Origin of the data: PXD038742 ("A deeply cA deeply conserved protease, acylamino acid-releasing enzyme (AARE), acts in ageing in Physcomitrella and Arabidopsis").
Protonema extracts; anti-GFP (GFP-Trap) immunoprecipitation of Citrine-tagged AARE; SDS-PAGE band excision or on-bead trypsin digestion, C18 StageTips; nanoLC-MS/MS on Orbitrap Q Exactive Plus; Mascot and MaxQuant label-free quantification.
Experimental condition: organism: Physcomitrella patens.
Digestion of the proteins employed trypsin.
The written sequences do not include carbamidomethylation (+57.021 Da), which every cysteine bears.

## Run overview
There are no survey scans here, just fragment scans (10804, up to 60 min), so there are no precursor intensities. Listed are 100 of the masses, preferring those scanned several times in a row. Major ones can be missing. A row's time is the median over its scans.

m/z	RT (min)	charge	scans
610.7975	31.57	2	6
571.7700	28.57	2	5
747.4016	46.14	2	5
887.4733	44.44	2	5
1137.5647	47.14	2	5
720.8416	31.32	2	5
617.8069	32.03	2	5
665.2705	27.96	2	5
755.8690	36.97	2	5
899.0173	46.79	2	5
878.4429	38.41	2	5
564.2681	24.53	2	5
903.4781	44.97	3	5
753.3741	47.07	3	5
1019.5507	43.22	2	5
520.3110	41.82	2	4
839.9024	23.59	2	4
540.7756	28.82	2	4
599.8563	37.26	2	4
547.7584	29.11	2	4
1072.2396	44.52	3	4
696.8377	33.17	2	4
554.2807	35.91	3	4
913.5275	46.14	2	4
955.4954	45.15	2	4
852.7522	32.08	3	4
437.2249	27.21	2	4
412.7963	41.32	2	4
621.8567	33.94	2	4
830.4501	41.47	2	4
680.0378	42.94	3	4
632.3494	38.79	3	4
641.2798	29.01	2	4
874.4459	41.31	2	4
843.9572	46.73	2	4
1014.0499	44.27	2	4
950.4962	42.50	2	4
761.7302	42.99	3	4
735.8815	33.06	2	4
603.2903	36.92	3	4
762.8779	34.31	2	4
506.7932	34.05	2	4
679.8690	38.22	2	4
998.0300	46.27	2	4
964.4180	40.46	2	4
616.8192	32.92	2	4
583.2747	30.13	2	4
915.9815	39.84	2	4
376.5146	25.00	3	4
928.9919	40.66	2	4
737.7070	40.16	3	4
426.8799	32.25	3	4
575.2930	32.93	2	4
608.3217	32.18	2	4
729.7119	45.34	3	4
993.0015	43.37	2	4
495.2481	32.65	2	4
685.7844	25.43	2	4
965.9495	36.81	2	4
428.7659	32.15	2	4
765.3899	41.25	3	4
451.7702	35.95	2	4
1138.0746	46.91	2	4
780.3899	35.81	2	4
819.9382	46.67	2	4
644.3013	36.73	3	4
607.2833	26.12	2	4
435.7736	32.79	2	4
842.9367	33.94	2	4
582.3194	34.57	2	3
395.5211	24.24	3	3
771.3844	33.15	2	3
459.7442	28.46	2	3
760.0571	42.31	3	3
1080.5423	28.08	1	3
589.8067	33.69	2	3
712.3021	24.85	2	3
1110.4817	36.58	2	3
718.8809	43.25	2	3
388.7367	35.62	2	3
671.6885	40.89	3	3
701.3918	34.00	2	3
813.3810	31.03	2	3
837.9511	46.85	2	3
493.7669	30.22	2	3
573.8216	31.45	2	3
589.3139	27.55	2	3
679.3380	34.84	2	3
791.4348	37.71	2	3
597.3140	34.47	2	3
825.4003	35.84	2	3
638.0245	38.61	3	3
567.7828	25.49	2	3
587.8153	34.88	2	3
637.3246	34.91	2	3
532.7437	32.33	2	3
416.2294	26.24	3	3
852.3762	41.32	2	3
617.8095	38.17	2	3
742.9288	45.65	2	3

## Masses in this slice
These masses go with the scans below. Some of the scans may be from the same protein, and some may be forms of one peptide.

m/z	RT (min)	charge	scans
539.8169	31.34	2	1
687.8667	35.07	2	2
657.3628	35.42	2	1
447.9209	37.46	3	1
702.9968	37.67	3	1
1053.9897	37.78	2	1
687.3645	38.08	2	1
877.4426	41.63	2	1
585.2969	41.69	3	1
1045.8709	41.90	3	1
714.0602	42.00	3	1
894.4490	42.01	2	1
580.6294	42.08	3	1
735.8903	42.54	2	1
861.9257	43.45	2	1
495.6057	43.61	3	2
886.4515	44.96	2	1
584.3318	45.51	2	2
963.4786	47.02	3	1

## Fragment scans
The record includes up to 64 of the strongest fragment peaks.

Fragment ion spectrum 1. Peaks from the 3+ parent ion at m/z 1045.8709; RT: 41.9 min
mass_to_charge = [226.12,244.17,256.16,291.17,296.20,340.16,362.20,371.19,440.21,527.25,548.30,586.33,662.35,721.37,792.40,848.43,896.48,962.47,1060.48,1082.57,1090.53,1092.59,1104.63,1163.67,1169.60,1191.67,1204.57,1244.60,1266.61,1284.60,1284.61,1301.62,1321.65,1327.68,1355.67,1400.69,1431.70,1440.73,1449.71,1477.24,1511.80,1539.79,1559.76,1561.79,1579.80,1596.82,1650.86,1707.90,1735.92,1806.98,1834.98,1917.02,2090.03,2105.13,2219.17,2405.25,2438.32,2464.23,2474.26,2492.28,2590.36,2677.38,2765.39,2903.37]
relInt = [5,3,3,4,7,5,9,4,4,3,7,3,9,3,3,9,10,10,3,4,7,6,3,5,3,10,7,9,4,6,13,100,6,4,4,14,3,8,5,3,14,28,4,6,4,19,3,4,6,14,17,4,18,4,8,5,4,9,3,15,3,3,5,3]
Likeliest peptide: ALADSSVSWNGRPVVPVVPNQNWNSVAGSK
ID confidence: 0.99
From: ribose-phosphate diphosphokinase (LOC112285049, A0A7I4E992, Physcomitrium patens)
Identified fragments:
- 256.16: b3
- 291.17: y3
- 296.20: int(PVV)
- 340.16: int(PNQ)
- 362.20: y4
- 371.19: b4
- 440.21: b5-H2O
- 527.25: b6-H2O
- 548.30: y6
- 662.35: y7
- 848.43: y8
- 962.47: y9
- 1090.53: y10
- 1204.57: y11
- 1244.60: b12
- 1284.60: y12-NH3
- 1301.62: y12
- 1400.69: y13
- 1440.73: b14
- 1511.80: a15
- 1539.79: b15
- 1596.82: y15
- 1735.92: b17
- 1806.98: a18
- 1834.98: b18
- 2105.13: y20
- 2219.17: y21
- 2405.25: y22
- 2474.26: b23
- 2492.28: y23

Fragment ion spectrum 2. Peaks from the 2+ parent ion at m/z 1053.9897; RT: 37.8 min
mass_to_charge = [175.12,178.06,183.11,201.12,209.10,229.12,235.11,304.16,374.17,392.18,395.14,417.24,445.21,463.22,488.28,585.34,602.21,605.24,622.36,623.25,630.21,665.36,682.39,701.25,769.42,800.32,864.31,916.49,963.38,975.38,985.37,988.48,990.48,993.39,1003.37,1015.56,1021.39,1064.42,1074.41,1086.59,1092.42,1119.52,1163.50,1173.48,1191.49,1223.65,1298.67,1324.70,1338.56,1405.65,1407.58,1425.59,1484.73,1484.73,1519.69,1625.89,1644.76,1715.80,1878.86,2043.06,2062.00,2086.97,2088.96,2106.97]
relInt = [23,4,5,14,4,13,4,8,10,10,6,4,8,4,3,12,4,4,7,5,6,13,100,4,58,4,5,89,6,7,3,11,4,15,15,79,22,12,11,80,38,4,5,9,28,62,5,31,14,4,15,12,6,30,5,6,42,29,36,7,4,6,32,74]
Likeliest peptide: EVYACCTHAVFSPPAIER
ID confidence: 0.99
From: ribose-phosphate diphosphokinase (LOC112285049, A0A7I4E992, Physcomitrium patens)
Identified fragments:
- 175.12: y1
- 201.12: a2
- 209.10: int(HA)
- 229.12: b2
- 235.11: int(YA)
- 304.16: y2
- 374.17: b3-H2O
- 392.18: b3
- 395.14: int(YAC)
- 417.24: y3
- 445.21: b4-H2O
- 463.22: b4
- 488.28: y4
- 585.34: y5
- 605.24: b5-H2O
- 623.25: b5
- 665.36: y6-NH3
- 682.39: y6
- 769.42: y7
- 916.49: y8
- 993.39: a8
- 1003.37: b8-H2O
- 1015.56: y9
- 1021.39: b8
- 1064.42: a9
- 1074.41: b9-H2O
- 1086.59: y10
- 1092.42: b9
- 1163.50: a10
- 1173.48: b10-H2O
- 1191.49: b10
- 1223.65: y11
- 1324.70: y12
- 1338.56: b11
- 1407.58: b12-H2O
- 1425.59: b12
- 1484.73: y13
- 1644.76: y14
- 1715.80: y15
- 1878.86: y16
- 2106.97: prec

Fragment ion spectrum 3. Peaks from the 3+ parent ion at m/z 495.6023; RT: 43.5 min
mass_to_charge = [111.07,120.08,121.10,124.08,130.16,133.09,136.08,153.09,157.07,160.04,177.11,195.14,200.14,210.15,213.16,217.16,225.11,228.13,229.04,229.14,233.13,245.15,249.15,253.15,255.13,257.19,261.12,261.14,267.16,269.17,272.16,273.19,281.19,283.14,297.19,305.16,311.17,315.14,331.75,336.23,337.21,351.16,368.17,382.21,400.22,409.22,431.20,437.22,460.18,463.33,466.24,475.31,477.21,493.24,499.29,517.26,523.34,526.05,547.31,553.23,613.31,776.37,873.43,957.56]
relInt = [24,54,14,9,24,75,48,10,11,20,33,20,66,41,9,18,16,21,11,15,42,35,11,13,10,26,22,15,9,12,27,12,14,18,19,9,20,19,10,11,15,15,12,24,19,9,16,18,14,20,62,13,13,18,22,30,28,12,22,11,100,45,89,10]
Likeliest peptide: NITAVIPYFGYAR
ID confidence: 0.99
From: ribose-phosphate diphosphokinase (LOC112285049, A0A7I4E992, Physcomitrium patens)
Identified fragments:
- 120.08: immonium F
- 136.08: immonium Y
- 200.14: a2
- 225.11: y4-NH3(2+)
- 228.13: b2
- 233.13: int(PY-CO)
- 261.12: int(PY)
- 272.16: int(TAV)
- 311.17: b3-H2O
- 382.21: b4-H2O
- 400.22: b4
- 409.22: y3
- 437.22: y7(2+)
- 466.24: y4
- 499.29: b5
- 613.31: y5
- 776.37: y6
- 873.43: y7

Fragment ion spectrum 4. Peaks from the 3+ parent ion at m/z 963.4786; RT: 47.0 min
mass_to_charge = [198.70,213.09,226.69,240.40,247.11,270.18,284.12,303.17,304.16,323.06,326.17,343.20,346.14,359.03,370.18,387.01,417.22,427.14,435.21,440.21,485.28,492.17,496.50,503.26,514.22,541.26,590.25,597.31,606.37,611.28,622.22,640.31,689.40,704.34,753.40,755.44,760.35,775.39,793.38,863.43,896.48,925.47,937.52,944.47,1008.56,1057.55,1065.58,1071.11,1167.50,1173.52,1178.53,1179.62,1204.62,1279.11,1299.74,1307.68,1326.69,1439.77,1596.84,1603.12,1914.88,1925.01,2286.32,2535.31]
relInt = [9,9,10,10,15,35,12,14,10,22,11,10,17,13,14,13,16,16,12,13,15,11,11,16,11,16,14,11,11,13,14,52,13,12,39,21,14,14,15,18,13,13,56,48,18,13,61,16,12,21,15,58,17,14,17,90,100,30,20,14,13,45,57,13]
Likeliest peptide: VAVM(+15.99)LDDMIDTAGTIFNGAALLHAEGAR
ID confidence: 0.90
From: ribose-phosphate diphosphokinase (LOC112285049, A0A7I4E992, Physcomitrium patens)
Identified fragments:
- 270.18: b3
- 303.17: y3
- 343.20: int(AGTI)
- 417.22: b4
- 503.26: y5
- 640.31: y6
- 753.40: y7
- 760.35: b7
- 937.52: y9
- 1008.56: y10
- 1065.58: y11
- 1179.62: y12
- 1326.69: y13
- 1439.77: y14

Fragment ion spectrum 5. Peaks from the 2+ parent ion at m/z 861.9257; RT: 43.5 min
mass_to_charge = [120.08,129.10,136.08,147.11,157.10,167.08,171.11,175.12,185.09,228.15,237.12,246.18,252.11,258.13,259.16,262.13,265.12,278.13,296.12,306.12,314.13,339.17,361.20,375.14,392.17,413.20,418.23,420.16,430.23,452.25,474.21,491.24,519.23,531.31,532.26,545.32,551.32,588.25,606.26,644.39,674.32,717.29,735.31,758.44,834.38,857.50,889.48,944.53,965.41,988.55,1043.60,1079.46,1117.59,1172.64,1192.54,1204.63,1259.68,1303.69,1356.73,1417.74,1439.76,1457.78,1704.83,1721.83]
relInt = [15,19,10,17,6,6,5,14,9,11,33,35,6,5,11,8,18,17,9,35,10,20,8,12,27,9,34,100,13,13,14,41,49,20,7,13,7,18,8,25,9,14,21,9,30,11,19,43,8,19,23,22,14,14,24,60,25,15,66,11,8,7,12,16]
Likeliest peptide: (-17.03)-QGHNVSEVMNLIGDVK
ID confidence: 0.99
From: ribose-phosphate diphosphokinase (LOC112285049, A0A7I4E992, Physcomitrium patens)
Identified fragments:
- 129.10: y1-H2O
- 147.11: y1
- 171.11: int(IG)
- 246.18: y2
- 252.11: int(HN)
- 278.13: a3
- 306.12: b3
- 392.17: a4
- 418.23: y4
- 420.16: b4
- 474.21: b9-H2O(2+)
- 491.24: a5
- 519.23: b5
- 531.31: y5
- 588.25: b6-H2O
- 606.26: b6
- 717.29: b7-H2O
- 735.31: b7
- 758.44: y7
- 834.38: b8
- 889.48: y8
- 965.41: b9
- 988.55: y9
- 1079.46: b10
- 1117.59: y10
- 1192.54: b11
- 1204.63: y11
- 1303.69: y12
- 1417.74: y13
Likely interfering peptide: TYTPSEVSNVVALWR (2+), giving y1 175.12, b2 265.12, y4 545.32, y5 644.39, y7 857.50, y8 944.53, y9 1043.60, y10 1172.64, y11 1259.68, y12 1356.73, y13 1457.78

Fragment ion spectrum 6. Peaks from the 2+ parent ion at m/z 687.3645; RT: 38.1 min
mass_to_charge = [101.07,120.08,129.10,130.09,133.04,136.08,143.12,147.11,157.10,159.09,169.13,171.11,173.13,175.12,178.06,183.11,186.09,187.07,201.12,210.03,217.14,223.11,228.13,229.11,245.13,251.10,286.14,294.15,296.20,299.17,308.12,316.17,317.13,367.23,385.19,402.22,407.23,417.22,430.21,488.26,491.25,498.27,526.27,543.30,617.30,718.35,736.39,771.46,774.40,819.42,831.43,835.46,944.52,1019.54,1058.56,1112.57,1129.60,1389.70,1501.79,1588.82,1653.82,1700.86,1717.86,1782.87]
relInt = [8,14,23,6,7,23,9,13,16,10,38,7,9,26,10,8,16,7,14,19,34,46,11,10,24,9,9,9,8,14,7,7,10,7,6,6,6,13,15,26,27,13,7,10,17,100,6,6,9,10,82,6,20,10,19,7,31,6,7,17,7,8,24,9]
Likeliest peptide: LMANLITEAGANR
ID confidence: 0.99
From: a variant or close relative of ribose-phosphate diphosphokinase (LOC112285049, A0A7I4E992, Physcomitrium patens)
Identified fragments:
- 175.12: y1
- 186.09: int(AN)
- 217.14: a2
- 245.13: b2
- 299.17: int(ANL)
- 316.17: b3
- 317.13: int(MAN)
- 402.22: a4
- 417.22: y4
- 430.21: b4
- 488.26: y5
- 526.27: b5-NH3
- 543.30: b5
- 617.30: y6
- 718.35: y7
- 831.43: y8
- 944.52: y9
- 1058.56: y10
- 1112.57: y11-NH3
- 1129.60: y11

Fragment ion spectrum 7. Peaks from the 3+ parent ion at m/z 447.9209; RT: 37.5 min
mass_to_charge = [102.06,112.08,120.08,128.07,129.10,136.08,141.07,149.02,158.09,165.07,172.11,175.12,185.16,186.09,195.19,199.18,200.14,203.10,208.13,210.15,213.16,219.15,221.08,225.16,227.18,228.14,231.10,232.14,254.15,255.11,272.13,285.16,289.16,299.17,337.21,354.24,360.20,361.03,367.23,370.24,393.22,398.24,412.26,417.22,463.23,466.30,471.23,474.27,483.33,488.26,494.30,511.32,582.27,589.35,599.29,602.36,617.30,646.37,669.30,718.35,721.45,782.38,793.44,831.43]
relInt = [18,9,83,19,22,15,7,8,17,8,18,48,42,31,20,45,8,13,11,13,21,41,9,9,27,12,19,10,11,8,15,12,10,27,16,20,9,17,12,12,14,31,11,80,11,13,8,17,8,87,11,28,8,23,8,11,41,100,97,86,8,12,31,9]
Likeliest peptide: LVANLITEAGANR
ID confidence: 0.99
From: ribose-phosphate diphosphokinase (LOC112285049, A0A7I4E992, Physcomitrium patens)
Identified fragments:
- 102.06: immonium E
- 158.09: y1-NH3
- 175.12: y1
- 185.16: a2
- 213.16: b2
- 272.13: y2-NH3
- 285.16: int(VAN)
- 289.16: y2
- 299.17: int(ANL)
- 360.20: y3
- 370.24: a4
- 398.24: b4
- 412.26: int(ANLI)
- 417.22: y4
- 471.23: y5-NH3
- 483.33: a5
- 488.26: y5
- 494.30: b5-NH3
- 511.32: b5
- 599.29: y6-H2O
- 617.30: y6
- 718.35: y7
- 831.43: y8

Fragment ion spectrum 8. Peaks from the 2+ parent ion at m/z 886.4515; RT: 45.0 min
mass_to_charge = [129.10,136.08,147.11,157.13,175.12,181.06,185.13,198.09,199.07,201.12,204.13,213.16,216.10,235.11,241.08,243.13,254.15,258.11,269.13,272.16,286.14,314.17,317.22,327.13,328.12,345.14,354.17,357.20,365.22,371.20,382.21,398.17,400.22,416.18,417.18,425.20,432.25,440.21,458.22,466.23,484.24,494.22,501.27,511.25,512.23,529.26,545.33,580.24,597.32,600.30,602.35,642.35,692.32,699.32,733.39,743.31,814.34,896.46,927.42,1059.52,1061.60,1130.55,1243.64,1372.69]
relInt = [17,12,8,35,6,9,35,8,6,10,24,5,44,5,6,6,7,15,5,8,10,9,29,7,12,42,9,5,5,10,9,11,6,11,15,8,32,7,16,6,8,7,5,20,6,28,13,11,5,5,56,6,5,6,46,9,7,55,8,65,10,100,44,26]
Likeliest peptide: ALSQEIAYYMGLDLGK
ID confidence: 0.99
From: ribose-phosphate diphosphokinase (LOC112285049, A0A7I4E992, Physcomitrium patens)
Identified fragments:
- 129.10: y1-H2O
- 136.08: immonium Y
- 147.11: y1
- 157.13: a2
- 185.13: b2
- 198.09: int(SQ-H2O)
- 201.12: int(LS)
- 204.13: y2
- 216.10: int(SQ)
- 235.11: int(AY)
- 243.13: int(EI)
- 254.15: b3-H2O
- 258.11: int(QE)
- 272.16: b3
- 286.14: int(GLD)
- 314.17: int(EIA)
- 317.22: y3
- 327.13: int(YY)
- 345.14: int(SQE)
- 382.21: b4-H2O
- 398.17: int(AYY)
- 400.22: b4
- 417.18: int(MGLD)
- 432.25: y4
- 440.21: y8-NH3(2+)
- 458.22: int(LSQE)
- 501.27: a5
- 511.25: b5-H2O
- 529.26: b5
- 545.33: y5
- 602.35: y6
- 642.35: b6
- 733.39: y7
- 896.46: y8
- 1059.52: y9
- 1130.55: y10
- 1243.64: y11
- 1372.69: y12

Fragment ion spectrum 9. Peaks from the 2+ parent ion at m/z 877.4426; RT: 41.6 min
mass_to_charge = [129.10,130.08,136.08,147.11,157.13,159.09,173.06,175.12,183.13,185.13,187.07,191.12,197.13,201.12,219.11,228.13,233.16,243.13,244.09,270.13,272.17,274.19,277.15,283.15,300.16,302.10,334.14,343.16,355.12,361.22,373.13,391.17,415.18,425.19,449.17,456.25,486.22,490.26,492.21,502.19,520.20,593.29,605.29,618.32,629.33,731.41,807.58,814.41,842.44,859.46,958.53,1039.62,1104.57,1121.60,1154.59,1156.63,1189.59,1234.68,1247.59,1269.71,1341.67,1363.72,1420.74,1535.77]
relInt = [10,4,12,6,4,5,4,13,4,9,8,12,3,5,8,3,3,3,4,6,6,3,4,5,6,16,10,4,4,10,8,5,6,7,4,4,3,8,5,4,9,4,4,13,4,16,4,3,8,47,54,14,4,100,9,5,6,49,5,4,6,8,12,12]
Likeliest peptide: FADGEIYVQLQESVR
ID confidence: 0.99
From: ribose-phosphate diphosphokinase (LOC112285049, A0A7I4E992, Physcomitrium patens)
Identified fragments:
- 136.08: immonium Y
- 173.06: int(DG)
- 175.12: y1
- 187.07: int(AD)
- 191.12: a2
- 219.11: b2
- 228.13: int(VQ)
- 243.13: int(EI)
- 244.09: int(ADG)
- 274.19: y2
- 277.15: int(IY)
- 300.16: int(GEI)
- 302.10: int(DGE)
- 334.14: b3
- 361.22: y3
- 373.13: int(ADGE)
- 415.18: int(DGEI)
- 490.26: y4
- 492.21: a5
- 502.19: b5-H2O
- 520.20: b5
- 618.32: y5
- 731.41: y6
- 842.44: y7-NH3
- 859.46: y7
- 958.53: y8
- 1104.57: y9-NH3
- 1121.60: y9
- 1234.68: y10
- 1247.59: b11-NH3
- 1363.72: y11
- 1420.74: y12
- 1535.77: y13

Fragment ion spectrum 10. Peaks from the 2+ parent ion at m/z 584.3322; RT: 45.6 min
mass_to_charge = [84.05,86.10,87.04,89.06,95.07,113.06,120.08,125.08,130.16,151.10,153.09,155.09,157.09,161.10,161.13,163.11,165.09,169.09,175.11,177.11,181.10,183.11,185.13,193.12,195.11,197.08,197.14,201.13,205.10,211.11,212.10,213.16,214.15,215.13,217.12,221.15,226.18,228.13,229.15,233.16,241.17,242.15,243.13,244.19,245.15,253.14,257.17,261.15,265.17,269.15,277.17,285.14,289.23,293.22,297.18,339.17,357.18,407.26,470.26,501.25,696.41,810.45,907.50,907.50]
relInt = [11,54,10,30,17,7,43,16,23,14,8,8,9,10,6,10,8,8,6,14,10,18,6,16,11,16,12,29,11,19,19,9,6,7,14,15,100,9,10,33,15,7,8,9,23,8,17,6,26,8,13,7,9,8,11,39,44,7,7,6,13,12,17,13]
Likeliest peptide: IFPNFAAFLK
ID confidence: 0.90
From: DHAR class glutathione S-transferase (DHAR1, K9Y386, Physcomitrium patens)
Identified fragments:
- 86.10: immonium L/I
- 120.08: immonium F
- 233.16: a2
- 407.26: y3
- 696.41: y6
- 810.45: y7
- 907.50: y8

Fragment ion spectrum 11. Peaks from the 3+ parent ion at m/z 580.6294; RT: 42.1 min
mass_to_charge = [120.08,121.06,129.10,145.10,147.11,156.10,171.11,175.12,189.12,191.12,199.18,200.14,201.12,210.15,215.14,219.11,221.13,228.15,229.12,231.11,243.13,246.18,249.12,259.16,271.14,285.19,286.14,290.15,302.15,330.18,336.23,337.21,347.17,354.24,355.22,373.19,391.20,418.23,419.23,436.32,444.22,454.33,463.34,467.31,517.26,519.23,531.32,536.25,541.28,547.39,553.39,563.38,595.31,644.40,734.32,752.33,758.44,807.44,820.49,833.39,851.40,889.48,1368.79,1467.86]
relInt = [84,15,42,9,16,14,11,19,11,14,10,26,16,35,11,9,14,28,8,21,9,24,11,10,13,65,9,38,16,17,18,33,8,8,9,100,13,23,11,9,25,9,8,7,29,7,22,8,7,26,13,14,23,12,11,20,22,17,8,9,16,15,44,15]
Compared with scan 5, the neutral mass is about 17.03 Da heavier. Recurring here: scan 5's y1, y2, y4, y5, y7 and y8. Shifted by that mass: that scan's b5 to 536.25, b7 to 752.33, b8 to 851.40.
Likeliest peptide: QGHNVSEVMNLIGDVK
ID confidence: 0.99
From: ribose-phosphate diphosphokinase (LOC112285049, A0A7I4E992, Physcomitrium patens)
Identified fragments:
- 129.10: y1-H2O
- 147.11: y1
- 246.18: y2
- 418.23: y4
- 519.23: b5-NH3
- 531.32: y5
- 536.25: b5
- 644.40: y6
- 734.32: b7-H2O
- 752.33: b7
- 758.44: y7
- 833.39: b8-H2O
- 851.40: b8
- 889.48: y8

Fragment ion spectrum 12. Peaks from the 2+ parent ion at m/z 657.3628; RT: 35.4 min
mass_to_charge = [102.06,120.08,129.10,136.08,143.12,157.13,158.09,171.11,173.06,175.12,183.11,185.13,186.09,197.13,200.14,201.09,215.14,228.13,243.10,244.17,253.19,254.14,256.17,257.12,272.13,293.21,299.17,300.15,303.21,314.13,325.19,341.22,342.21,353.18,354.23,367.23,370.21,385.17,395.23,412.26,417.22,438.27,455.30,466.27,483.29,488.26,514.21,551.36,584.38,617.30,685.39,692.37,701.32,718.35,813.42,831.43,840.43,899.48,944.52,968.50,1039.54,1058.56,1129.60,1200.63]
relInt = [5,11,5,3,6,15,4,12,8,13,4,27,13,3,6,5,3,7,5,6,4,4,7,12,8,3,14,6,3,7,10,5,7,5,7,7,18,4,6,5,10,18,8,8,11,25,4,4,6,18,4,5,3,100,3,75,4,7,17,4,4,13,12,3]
Likeliest peptide: LAANLITEAGANR
ID confidence: 0.99
From: a variant or close relative of ribose-phosphate diphosphokinase (LOC112285049, A0A7I4E992, Physcomitrium patens)
Identified fragments:
- 102.06: immonium E
- 157.13: a2
- 158.09: y1-NH3
- 175.12: y1
- 185.13: b2
- 186.09: int(AN)
- 197.13: int(IT-H2O)
- 200.14: int(NL-CO)
- 201.09: int(EA)
- 215.14: int(IT)
- 228.13: int(NL)
- 256.17: b3
- 257.12: int(AAN)
- 299.17: int(ANL)
- 341.22: int(NLI)
- 342.21: a4
- 353.18: b4-NH3
- 370.21: b4
- 412.26: int(ANLI)
- 417.22: y4
- 455.30: a5
- 466.27: b5-NH3
- 483.29: b5
- 488.26: y5
- 617.30: y6
- 701.32: y7-NH3
- 718.35: y7
- 813.42: y8-H2O
- 831.43: y8
- 944.52: y9
- 1058.56: y10
- 1129.60: y11
- 1200.63: y12

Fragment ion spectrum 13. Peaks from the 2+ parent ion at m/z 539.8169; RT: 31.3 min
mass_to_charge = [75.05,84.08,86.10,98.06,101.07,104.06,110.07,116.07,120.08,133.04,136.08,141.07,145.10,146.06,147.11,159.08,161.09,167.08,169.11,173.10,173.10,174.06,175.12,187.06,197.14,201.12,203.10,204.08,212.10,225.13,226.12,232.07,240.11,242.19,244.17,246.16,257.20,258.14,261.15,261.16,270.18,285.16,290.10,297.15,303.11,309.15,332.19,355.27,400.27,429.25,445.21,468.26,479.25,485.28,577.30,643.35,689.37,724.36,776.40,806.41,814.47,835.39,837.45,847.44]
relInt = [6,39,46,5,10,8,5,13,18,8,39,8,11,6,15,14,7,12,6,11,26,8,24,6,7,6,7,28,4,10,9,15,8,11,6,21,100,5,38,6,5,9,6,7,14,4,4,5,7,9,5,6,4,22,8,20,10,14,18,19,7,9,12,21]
Likeliest peptide: LKIFSGTANK
ID confidence: 0.99
From: ribose-phosphate diphosphokinase (LOC112285049, A0A7I4E992, Physcomitrium patens)
Identified fragments:
- 84.08: immonium K-NH3
- 86.10: immonium L/I
- 120.08: immonium F
- 147.11: y1
- 242.19: b2
- 261.16: y2
- 332.19: y3
- 355.27: b3
- 577.30: y6
- 724.36: y7
- 837.45: y8

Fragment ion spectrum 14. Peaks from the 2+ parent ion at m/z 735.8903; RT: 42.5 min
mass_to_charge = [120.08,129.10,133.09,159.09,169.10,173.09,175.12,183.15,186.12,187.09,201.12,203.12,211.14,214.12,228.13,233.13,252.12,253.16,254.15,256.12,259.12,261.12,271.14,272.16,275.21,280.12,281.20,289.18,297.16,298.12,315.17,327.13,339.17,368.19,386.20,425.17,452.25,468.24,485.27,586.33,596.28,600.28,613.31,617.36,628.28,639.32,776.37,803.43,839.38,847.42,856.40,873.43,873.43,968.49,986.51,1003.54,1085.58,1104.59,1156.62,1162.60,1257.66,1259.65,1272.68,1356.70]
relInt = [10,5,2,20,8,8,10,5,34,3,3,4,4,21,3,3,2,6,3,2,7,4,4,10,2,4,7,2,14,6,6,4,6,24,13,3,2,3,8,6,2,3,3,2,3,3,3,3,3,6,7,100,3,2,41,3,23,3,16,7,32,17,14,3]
Likeliest peptide: NVTAVIPYFGYAR
ID confidence: 0.99
From: a variant or close relative of ribose-phosphate diphosphokinase (LOC112285049, A0A7I4E992, Physcomitrium patens)
Identified fragments:
- 120.08: immonium F
- 173.09: int(TA)
- 175.12: y1
- 183.15: int(IP-CO)
- 186.12: a2
- 201.12: int(VT)
- 211.14: int(IP)
- 214.12: b2
- 233.13: int(PY-CO)
- 254.15: int(VTA-H2O)
- 261.12: int(PY)
- 272.16: int(VTA)
- 297.16: b3-H2O
- 315.17: b3
- 368.19: b4-H2O
- 386.20: b4
- 468.24: b5-NH3
- 485.27: b5
- 596.28: y5-NH3
- 613.31: y5
- 628.28: int(PYFGY)
- 776.37: y6
- 856.40: y7-NH3
- 873.43: y7
- 986.51: y8
- 1085.58: y9
- 1156.62: y10
- 1257.66: y11

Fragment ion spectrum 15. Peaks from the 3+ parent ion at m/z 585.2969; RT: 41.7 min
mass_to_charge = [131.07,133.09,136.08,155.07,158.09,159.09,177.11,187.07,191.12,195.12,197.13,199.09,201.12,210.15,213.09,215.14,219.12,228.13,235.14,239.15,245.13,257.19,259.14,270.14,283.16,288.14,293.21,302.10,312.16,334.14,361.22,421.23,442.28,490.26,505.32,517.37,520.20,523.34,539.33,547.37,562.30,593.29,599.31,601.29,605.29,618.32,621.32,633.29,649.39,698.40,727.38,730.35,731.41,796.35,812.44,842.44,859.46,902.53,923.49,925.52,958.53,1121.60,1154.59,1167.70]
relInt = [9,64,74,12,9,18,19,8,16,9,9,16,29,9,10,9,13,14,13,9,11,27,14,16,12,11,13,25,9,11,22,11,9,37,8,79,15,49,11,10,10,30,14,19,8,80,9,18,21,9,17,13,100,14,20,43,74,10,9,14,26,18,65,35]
The same neutral mass as scan 9, at another charge and at about the same time. Recurring here: scan 9's b5, y3, y4, y5, y6, y7, y8 and y9.
Likeliest peptide: FADGEIYVQLQESVR
ID confidence: 0.99
From: ribose-phosphate diphosphokinase (LOC112285049, A0A7I4E992, Physcomitrium patens)
Identified fragments:
- 136.08: immonium Y
- 158.09: y1-NH3
- 187.07: int(AD)
- 191.12: a2
- 219.12: b2
- 228.13: int(VQ)
- 302.10: int(DGE)
- 334.14: b3
- 361.22: y3
- 421.23: y7-H2O(2+)
- 490.26: y4
- 520.20: b5
- 601.29: y5-NH3
- 605.29: a6
- 618.32: y5
- 633.29: b6
- 731.41: y6
- 796.35: b7
- 842.44: y7-NH3
- 859.46: y7
- 958.53: y8
- 1121.60: y9

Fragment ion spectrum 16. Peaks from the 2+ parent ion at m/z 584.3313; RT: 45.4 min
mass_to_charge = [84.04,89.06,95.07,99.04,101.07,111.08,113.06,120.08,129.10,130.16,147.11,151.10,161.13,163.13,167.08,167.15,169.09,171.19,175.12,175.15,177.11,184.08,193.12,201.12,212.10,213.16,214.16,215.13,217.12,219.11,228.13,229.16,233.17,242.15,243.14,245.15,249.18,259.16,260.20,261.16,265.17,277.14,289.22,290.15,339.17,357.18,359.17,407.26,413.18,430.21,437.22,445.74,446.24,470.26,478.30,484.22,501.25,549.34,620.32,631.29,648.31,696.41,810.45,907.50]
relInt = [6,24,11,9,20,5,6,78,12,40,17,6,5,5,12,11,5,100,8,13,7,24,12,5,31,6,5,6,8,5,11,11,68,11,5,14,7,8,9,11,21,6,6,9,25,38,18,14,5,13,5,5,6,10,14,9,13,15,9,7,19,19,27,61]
The same precursor as scan 10 and at about the same time. Recurring here: scan 10's y3, y6, y7 and y8.
Likeliest peptide: IFPNFAAFLK
ID confidence: 0.99
From: DHAR class glutathione S-transferase (DHAR1, K9Y386, Physcomitrium patens)
Identified fragments:
- 120.08: immonium F
- 129.10: y1-H2O
- 147.11: y1
- 233.17: a2
- 260.20: y2
- 261.16: b2
- 290.15: int(FAA)
- 359.17: int(FPN)
- 407.26: y3
- 430.21: int(PNFA)
- 437.22: int(FAAF)
- 445.74: y8-NH3(2+)
- 478.30: y4
- 501.25: int(PNFAA)
- 549.34: y5
- 648.31: int(PNFAAF)
- 696.41: y6
- 810.45: y7
- 907.50: y8

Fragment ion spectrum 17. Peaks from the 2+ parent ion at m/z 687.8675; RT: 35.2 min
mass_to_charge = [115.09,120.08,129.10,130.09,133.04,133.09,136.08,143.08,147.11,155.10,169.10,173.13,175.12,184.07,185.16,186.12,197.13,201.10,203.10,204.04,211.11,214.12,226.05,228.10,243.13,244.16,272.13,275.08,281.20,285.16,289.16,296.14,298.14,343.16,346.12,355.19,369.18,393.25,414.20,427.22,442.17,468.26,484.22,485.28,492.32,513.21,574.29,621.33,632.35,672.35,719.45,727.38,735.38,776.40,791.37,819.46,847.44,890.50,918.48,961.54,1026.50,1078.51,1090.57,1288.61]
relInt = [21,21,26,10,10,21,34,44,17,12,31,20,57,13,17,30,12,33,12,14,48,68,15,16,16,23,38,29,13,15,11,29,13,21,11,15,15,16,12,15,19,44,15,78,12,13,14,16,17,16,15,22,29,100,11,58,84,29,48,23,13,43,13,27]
Likeliest peptide: AAAAEAAPTEVFVK
ID confidence: 0.99
From: DHAR class glutathione S-transferase (DHAR1, K9Y386, Physcomitrium patens)
Identified fragments:
- 115.09: a2
- 120.08: immonium F
- 129.10: y1-H2O
- 130.09: y1-NH3
- 143.08: b2
- 147.11: y1
- 186.12: a3
- 214.12: b3
- 285.16: b4
- 343.16: int(AAAE)
- 369.18: int(EAAP)
- 393.25: y3
- 414.20: b5
- 427.22: int(PTEV)
- 492.32: y4
- 574.29: int(PTEVF)
- 819.46: y7
- 890.50: y8
- 961.54: y9
- 1090.57: y10

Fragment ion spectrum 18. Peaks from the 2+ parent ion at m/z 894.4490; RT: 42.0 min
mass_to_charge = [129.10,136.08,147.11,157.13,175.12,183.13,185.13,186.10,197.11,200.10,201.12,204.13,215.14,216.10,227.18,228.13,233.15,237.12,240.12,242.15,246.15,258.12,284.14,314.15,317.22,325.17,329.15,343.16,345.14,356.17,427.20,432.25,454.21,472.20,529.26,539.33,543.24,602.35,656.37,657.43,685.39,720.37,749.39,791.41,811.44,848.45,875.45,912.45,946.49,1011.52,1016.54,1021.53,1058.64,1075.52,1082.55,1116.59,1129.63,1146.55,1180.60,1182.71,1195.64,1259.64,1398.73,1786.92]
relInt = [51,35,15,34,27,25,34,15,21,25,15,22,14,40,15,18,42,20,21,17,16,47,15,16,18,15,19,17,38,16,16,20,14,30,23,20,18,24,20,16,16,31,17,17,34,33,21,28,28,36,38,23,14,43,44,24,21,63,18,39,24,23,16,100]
Against scan 8, the neutral mass is about 15.99 Da heavier. The peaks in common include that scan's b2, b5, y1, y2, y3, y4 and y6. Moved by the same mass: that scan's y7 to 749.39, y8 to 912.45, y9 to 1075.52, y10 to 1146.55, y11 to 1259.64.
Likeliest peptide: ALSQEIAYYM(+15.99)GLDLGK
ID confidence: 0.99
From: ribose-phosphate diphosphokinase (LOC112285049, A0A7I4E992, Physcomitrium patens)
Identified fragments:
- 129.10: y1-H2O
- 136.08: immonium Y
- 147.11: y1
- 157.13: a2
- 185.13: b2
- 204.13: y2
- 317.22: y3
- 345.14: int(SQE)
- 432.25: y4
- 529.26: b5
- 602.35: y6
- 685.39: y7-CH4SO
- 749.39: y7
- 848.45: y8-CH4SO
- 912.45: y8
- 1011.52: y9-CH4SO
- 1075.52: y9
- 1082.55: y10-CH4SO
- 1146.55: y10
- 1195.64: y11-CH4SO
- 1259.64: y11

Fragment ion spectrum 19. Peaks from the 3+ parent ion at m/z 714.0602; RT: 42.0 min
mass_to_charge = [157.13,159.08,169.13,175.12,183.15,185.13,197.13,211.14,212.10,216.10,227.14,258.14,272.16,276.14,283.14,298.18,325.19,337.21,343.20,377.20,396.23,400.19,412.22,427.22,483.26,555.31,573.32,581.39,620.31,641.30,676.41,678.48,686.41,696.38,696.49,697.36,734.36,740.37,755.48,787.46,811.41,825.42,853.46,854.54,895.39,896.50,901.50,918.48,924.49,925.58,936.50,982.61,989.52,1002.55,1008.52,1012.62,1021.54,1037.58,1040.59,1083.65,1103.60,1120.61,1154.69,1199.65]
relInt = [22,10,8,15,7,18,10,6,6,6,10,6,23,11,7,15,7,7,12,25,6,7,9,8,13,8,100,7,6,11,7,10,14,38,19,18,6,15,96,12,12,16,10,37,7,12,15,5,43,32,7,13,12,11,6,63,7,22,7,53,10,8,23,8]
Likeliest peptide: LAGGLFHEVITTNTIPVTEK
ID confidence: 0.99
From: ribose-phosphate diphosphokinase (LOC112285049, A0A7I4E992, Physcomitrium patens)
Identified fragments:
- 157.13: a2
- 185.13: b2
- 258.14: y2-H2O
- 298.18: int(PVT)
- 377.20: y3
- 427.22: int(PVTE)
- 555.31: y5-H2O
- 573.32: y5
- 686.41: y6
- 696.38: b7
- 787.46: y7
- 825.42: b8
- 896.50: a9
- 901.50: y8
- 924.49: b9
- 1002.55: y9
- 1037.58: b10
- 1103.60: y10
- 1120.61: b11-H2O
- 1199.65: y11-NH3

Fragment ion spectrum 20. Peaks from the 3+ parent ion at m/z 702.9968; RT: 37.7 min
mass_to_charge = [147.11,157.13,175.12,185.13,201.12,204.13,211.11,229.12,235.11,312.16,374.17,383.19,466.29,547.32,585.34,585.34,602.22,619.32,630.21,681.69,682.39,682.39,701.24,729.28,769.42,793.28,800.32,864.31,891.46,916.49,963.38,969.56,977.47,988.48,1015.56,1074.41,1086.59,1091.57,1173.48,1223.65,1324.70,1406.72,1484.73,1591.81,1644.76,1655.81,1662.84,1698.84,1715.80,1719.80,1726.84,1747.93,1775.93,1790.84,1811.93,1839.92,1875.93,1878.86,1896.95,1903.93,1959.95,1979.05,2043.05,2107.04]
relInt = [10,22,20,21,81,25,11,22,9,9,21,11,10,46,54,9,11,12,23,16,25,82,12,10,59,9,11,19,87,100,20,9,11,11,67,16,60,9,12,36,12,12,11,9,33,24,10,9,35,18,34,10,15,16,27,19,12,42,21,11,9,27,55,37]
Same neutral mass as scan 2, in a different charge state and at about the same time. Shared peaks include that scan's y9, y10, y11, y12, y13, y14, y15 and y16.
Likeliest peptide: EVYACCTHAVFSPPAIER
ID confidence: 0.99
From: ribose-phosphate diphosphokinase (LOC112285049, A0A7I4E992, Physcomitrium patens)
Identified fragments:
- 157.13: int(AI-CO)
- 175.12: y1
- 185.13: int(AI)
- 201.12: a2
- 211.11: b2-H2O
- 229.12: b2
- 235.11: int(YA)
- 374.17: b3-H2O
- 585.34: y5
- 682.39: y6
- 769.42: y7
- 916.49: y8
- 1015.56: y9
- 1074.41: b9-H2O
- 1086.59: y10
- 1173.48: b10-H2O
- 1223.65: y11
- 1324.70: y12
- 1484.73: y13
- 1644.76: y14
- 1715.80: y15
- 1878.86: y16

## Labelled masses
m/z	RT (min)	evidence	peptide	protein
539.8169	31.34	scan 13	LKIFSGTANK	ribose-phosphate diphosphokinase (A0A7I4E992)
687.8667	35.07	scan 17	AAAAEAAPTEVFVK	DHAR1
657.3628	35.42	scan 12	LAANLITEAGANR	a variant or close relative of ribose-phosphate diphosphokinase (A0A7I4E992)
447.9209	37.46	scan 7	LVANLITEAGANR	ribose-phosphate diphosphokinase (A0A7I4E992)
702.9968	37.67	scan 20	EVYACCTHAVFSPPAIER	ribose-phosphate diphosphokinase (A0A7I4E992)
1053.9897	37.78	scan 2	EVYACCTHAVFSPPAIER	ribose-phosphate diphosphokinase (A0A7I4E992)
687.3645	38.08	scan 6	LMANLITEAGANR	a variant or close relative of ribose-phosphate diphosphokinase (A0A7I4E992)
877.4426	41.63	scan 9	FADGEIYVQLQESVR	ribose-phosphate diphosphokinase (A0A7I4E992)
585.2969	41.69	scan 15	FADGEIYVQLQESVR	ribose-phosphate diphosphokinase (A0A7I4E992)
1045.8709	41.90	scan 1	ALADSSVSWNGRPVVPVVPNQNWNSVAGSK	ribose-phosphate diphosphokinase (A0A7I4E992)
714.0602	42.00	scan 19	LAGGLFHEVITTNTIPVTEK	ribose-phosphate diphosphokinase (A0A7I4E992)
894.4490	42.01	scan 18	ALSQEIAYYM(+15.99)GLDLGK	ribose-phosphate diphosphokinase (A0A7I4E992)
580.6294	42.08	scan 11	QGHNVSEVMNLIGDVK	ribose-phosphate diphosphokinase (A0A7I4E992)
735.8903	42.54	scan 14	NVTAVIPYFGYAR	a variant or close relative of ribose-phosphate diphosphokinase (A0A7I4E992)
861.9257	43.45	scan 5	(-17.03)-QGHNVSEVMNLIGDVK	ribose-phosphate diphosphokinase (A0A7I4E992)
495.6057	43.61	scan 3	NITAVIPYFGYAR	ribose-phosphate diphosphokinase (A0A7I4E992)
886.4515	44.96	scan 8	ALSQEIAYYMGLDLGK	ribose-phosphate diphosphokinase (A0A7I4E992)
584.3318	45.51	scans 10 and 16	IFPNFAAFLK	DHAR1
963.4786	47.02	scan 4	VAVM(+15.99)LDDMIDTAGTIFNGAALLHAEGAR	ribose-phosphate diphosphokinase (A0A7I4E992)

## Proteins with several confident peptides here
- Scans 1, 2, 3, 4, 5, 6, 7, 8, 9, 11, 12, 13, 14, 15, 18, 19 and 20: 13 peptides of ribose-phosphate diphosphokinase (LOC112285049, A0A7I4E992, Physcomitrium patens) or of its close relatives.
- Scans 10, 16 and 17: 2 peptides of DHAR class glutathione S-transferase (DHAR1, K9Y386, Physcomitrium patens). These scans cover residues 64-77 and 171-180 of its 280 residues.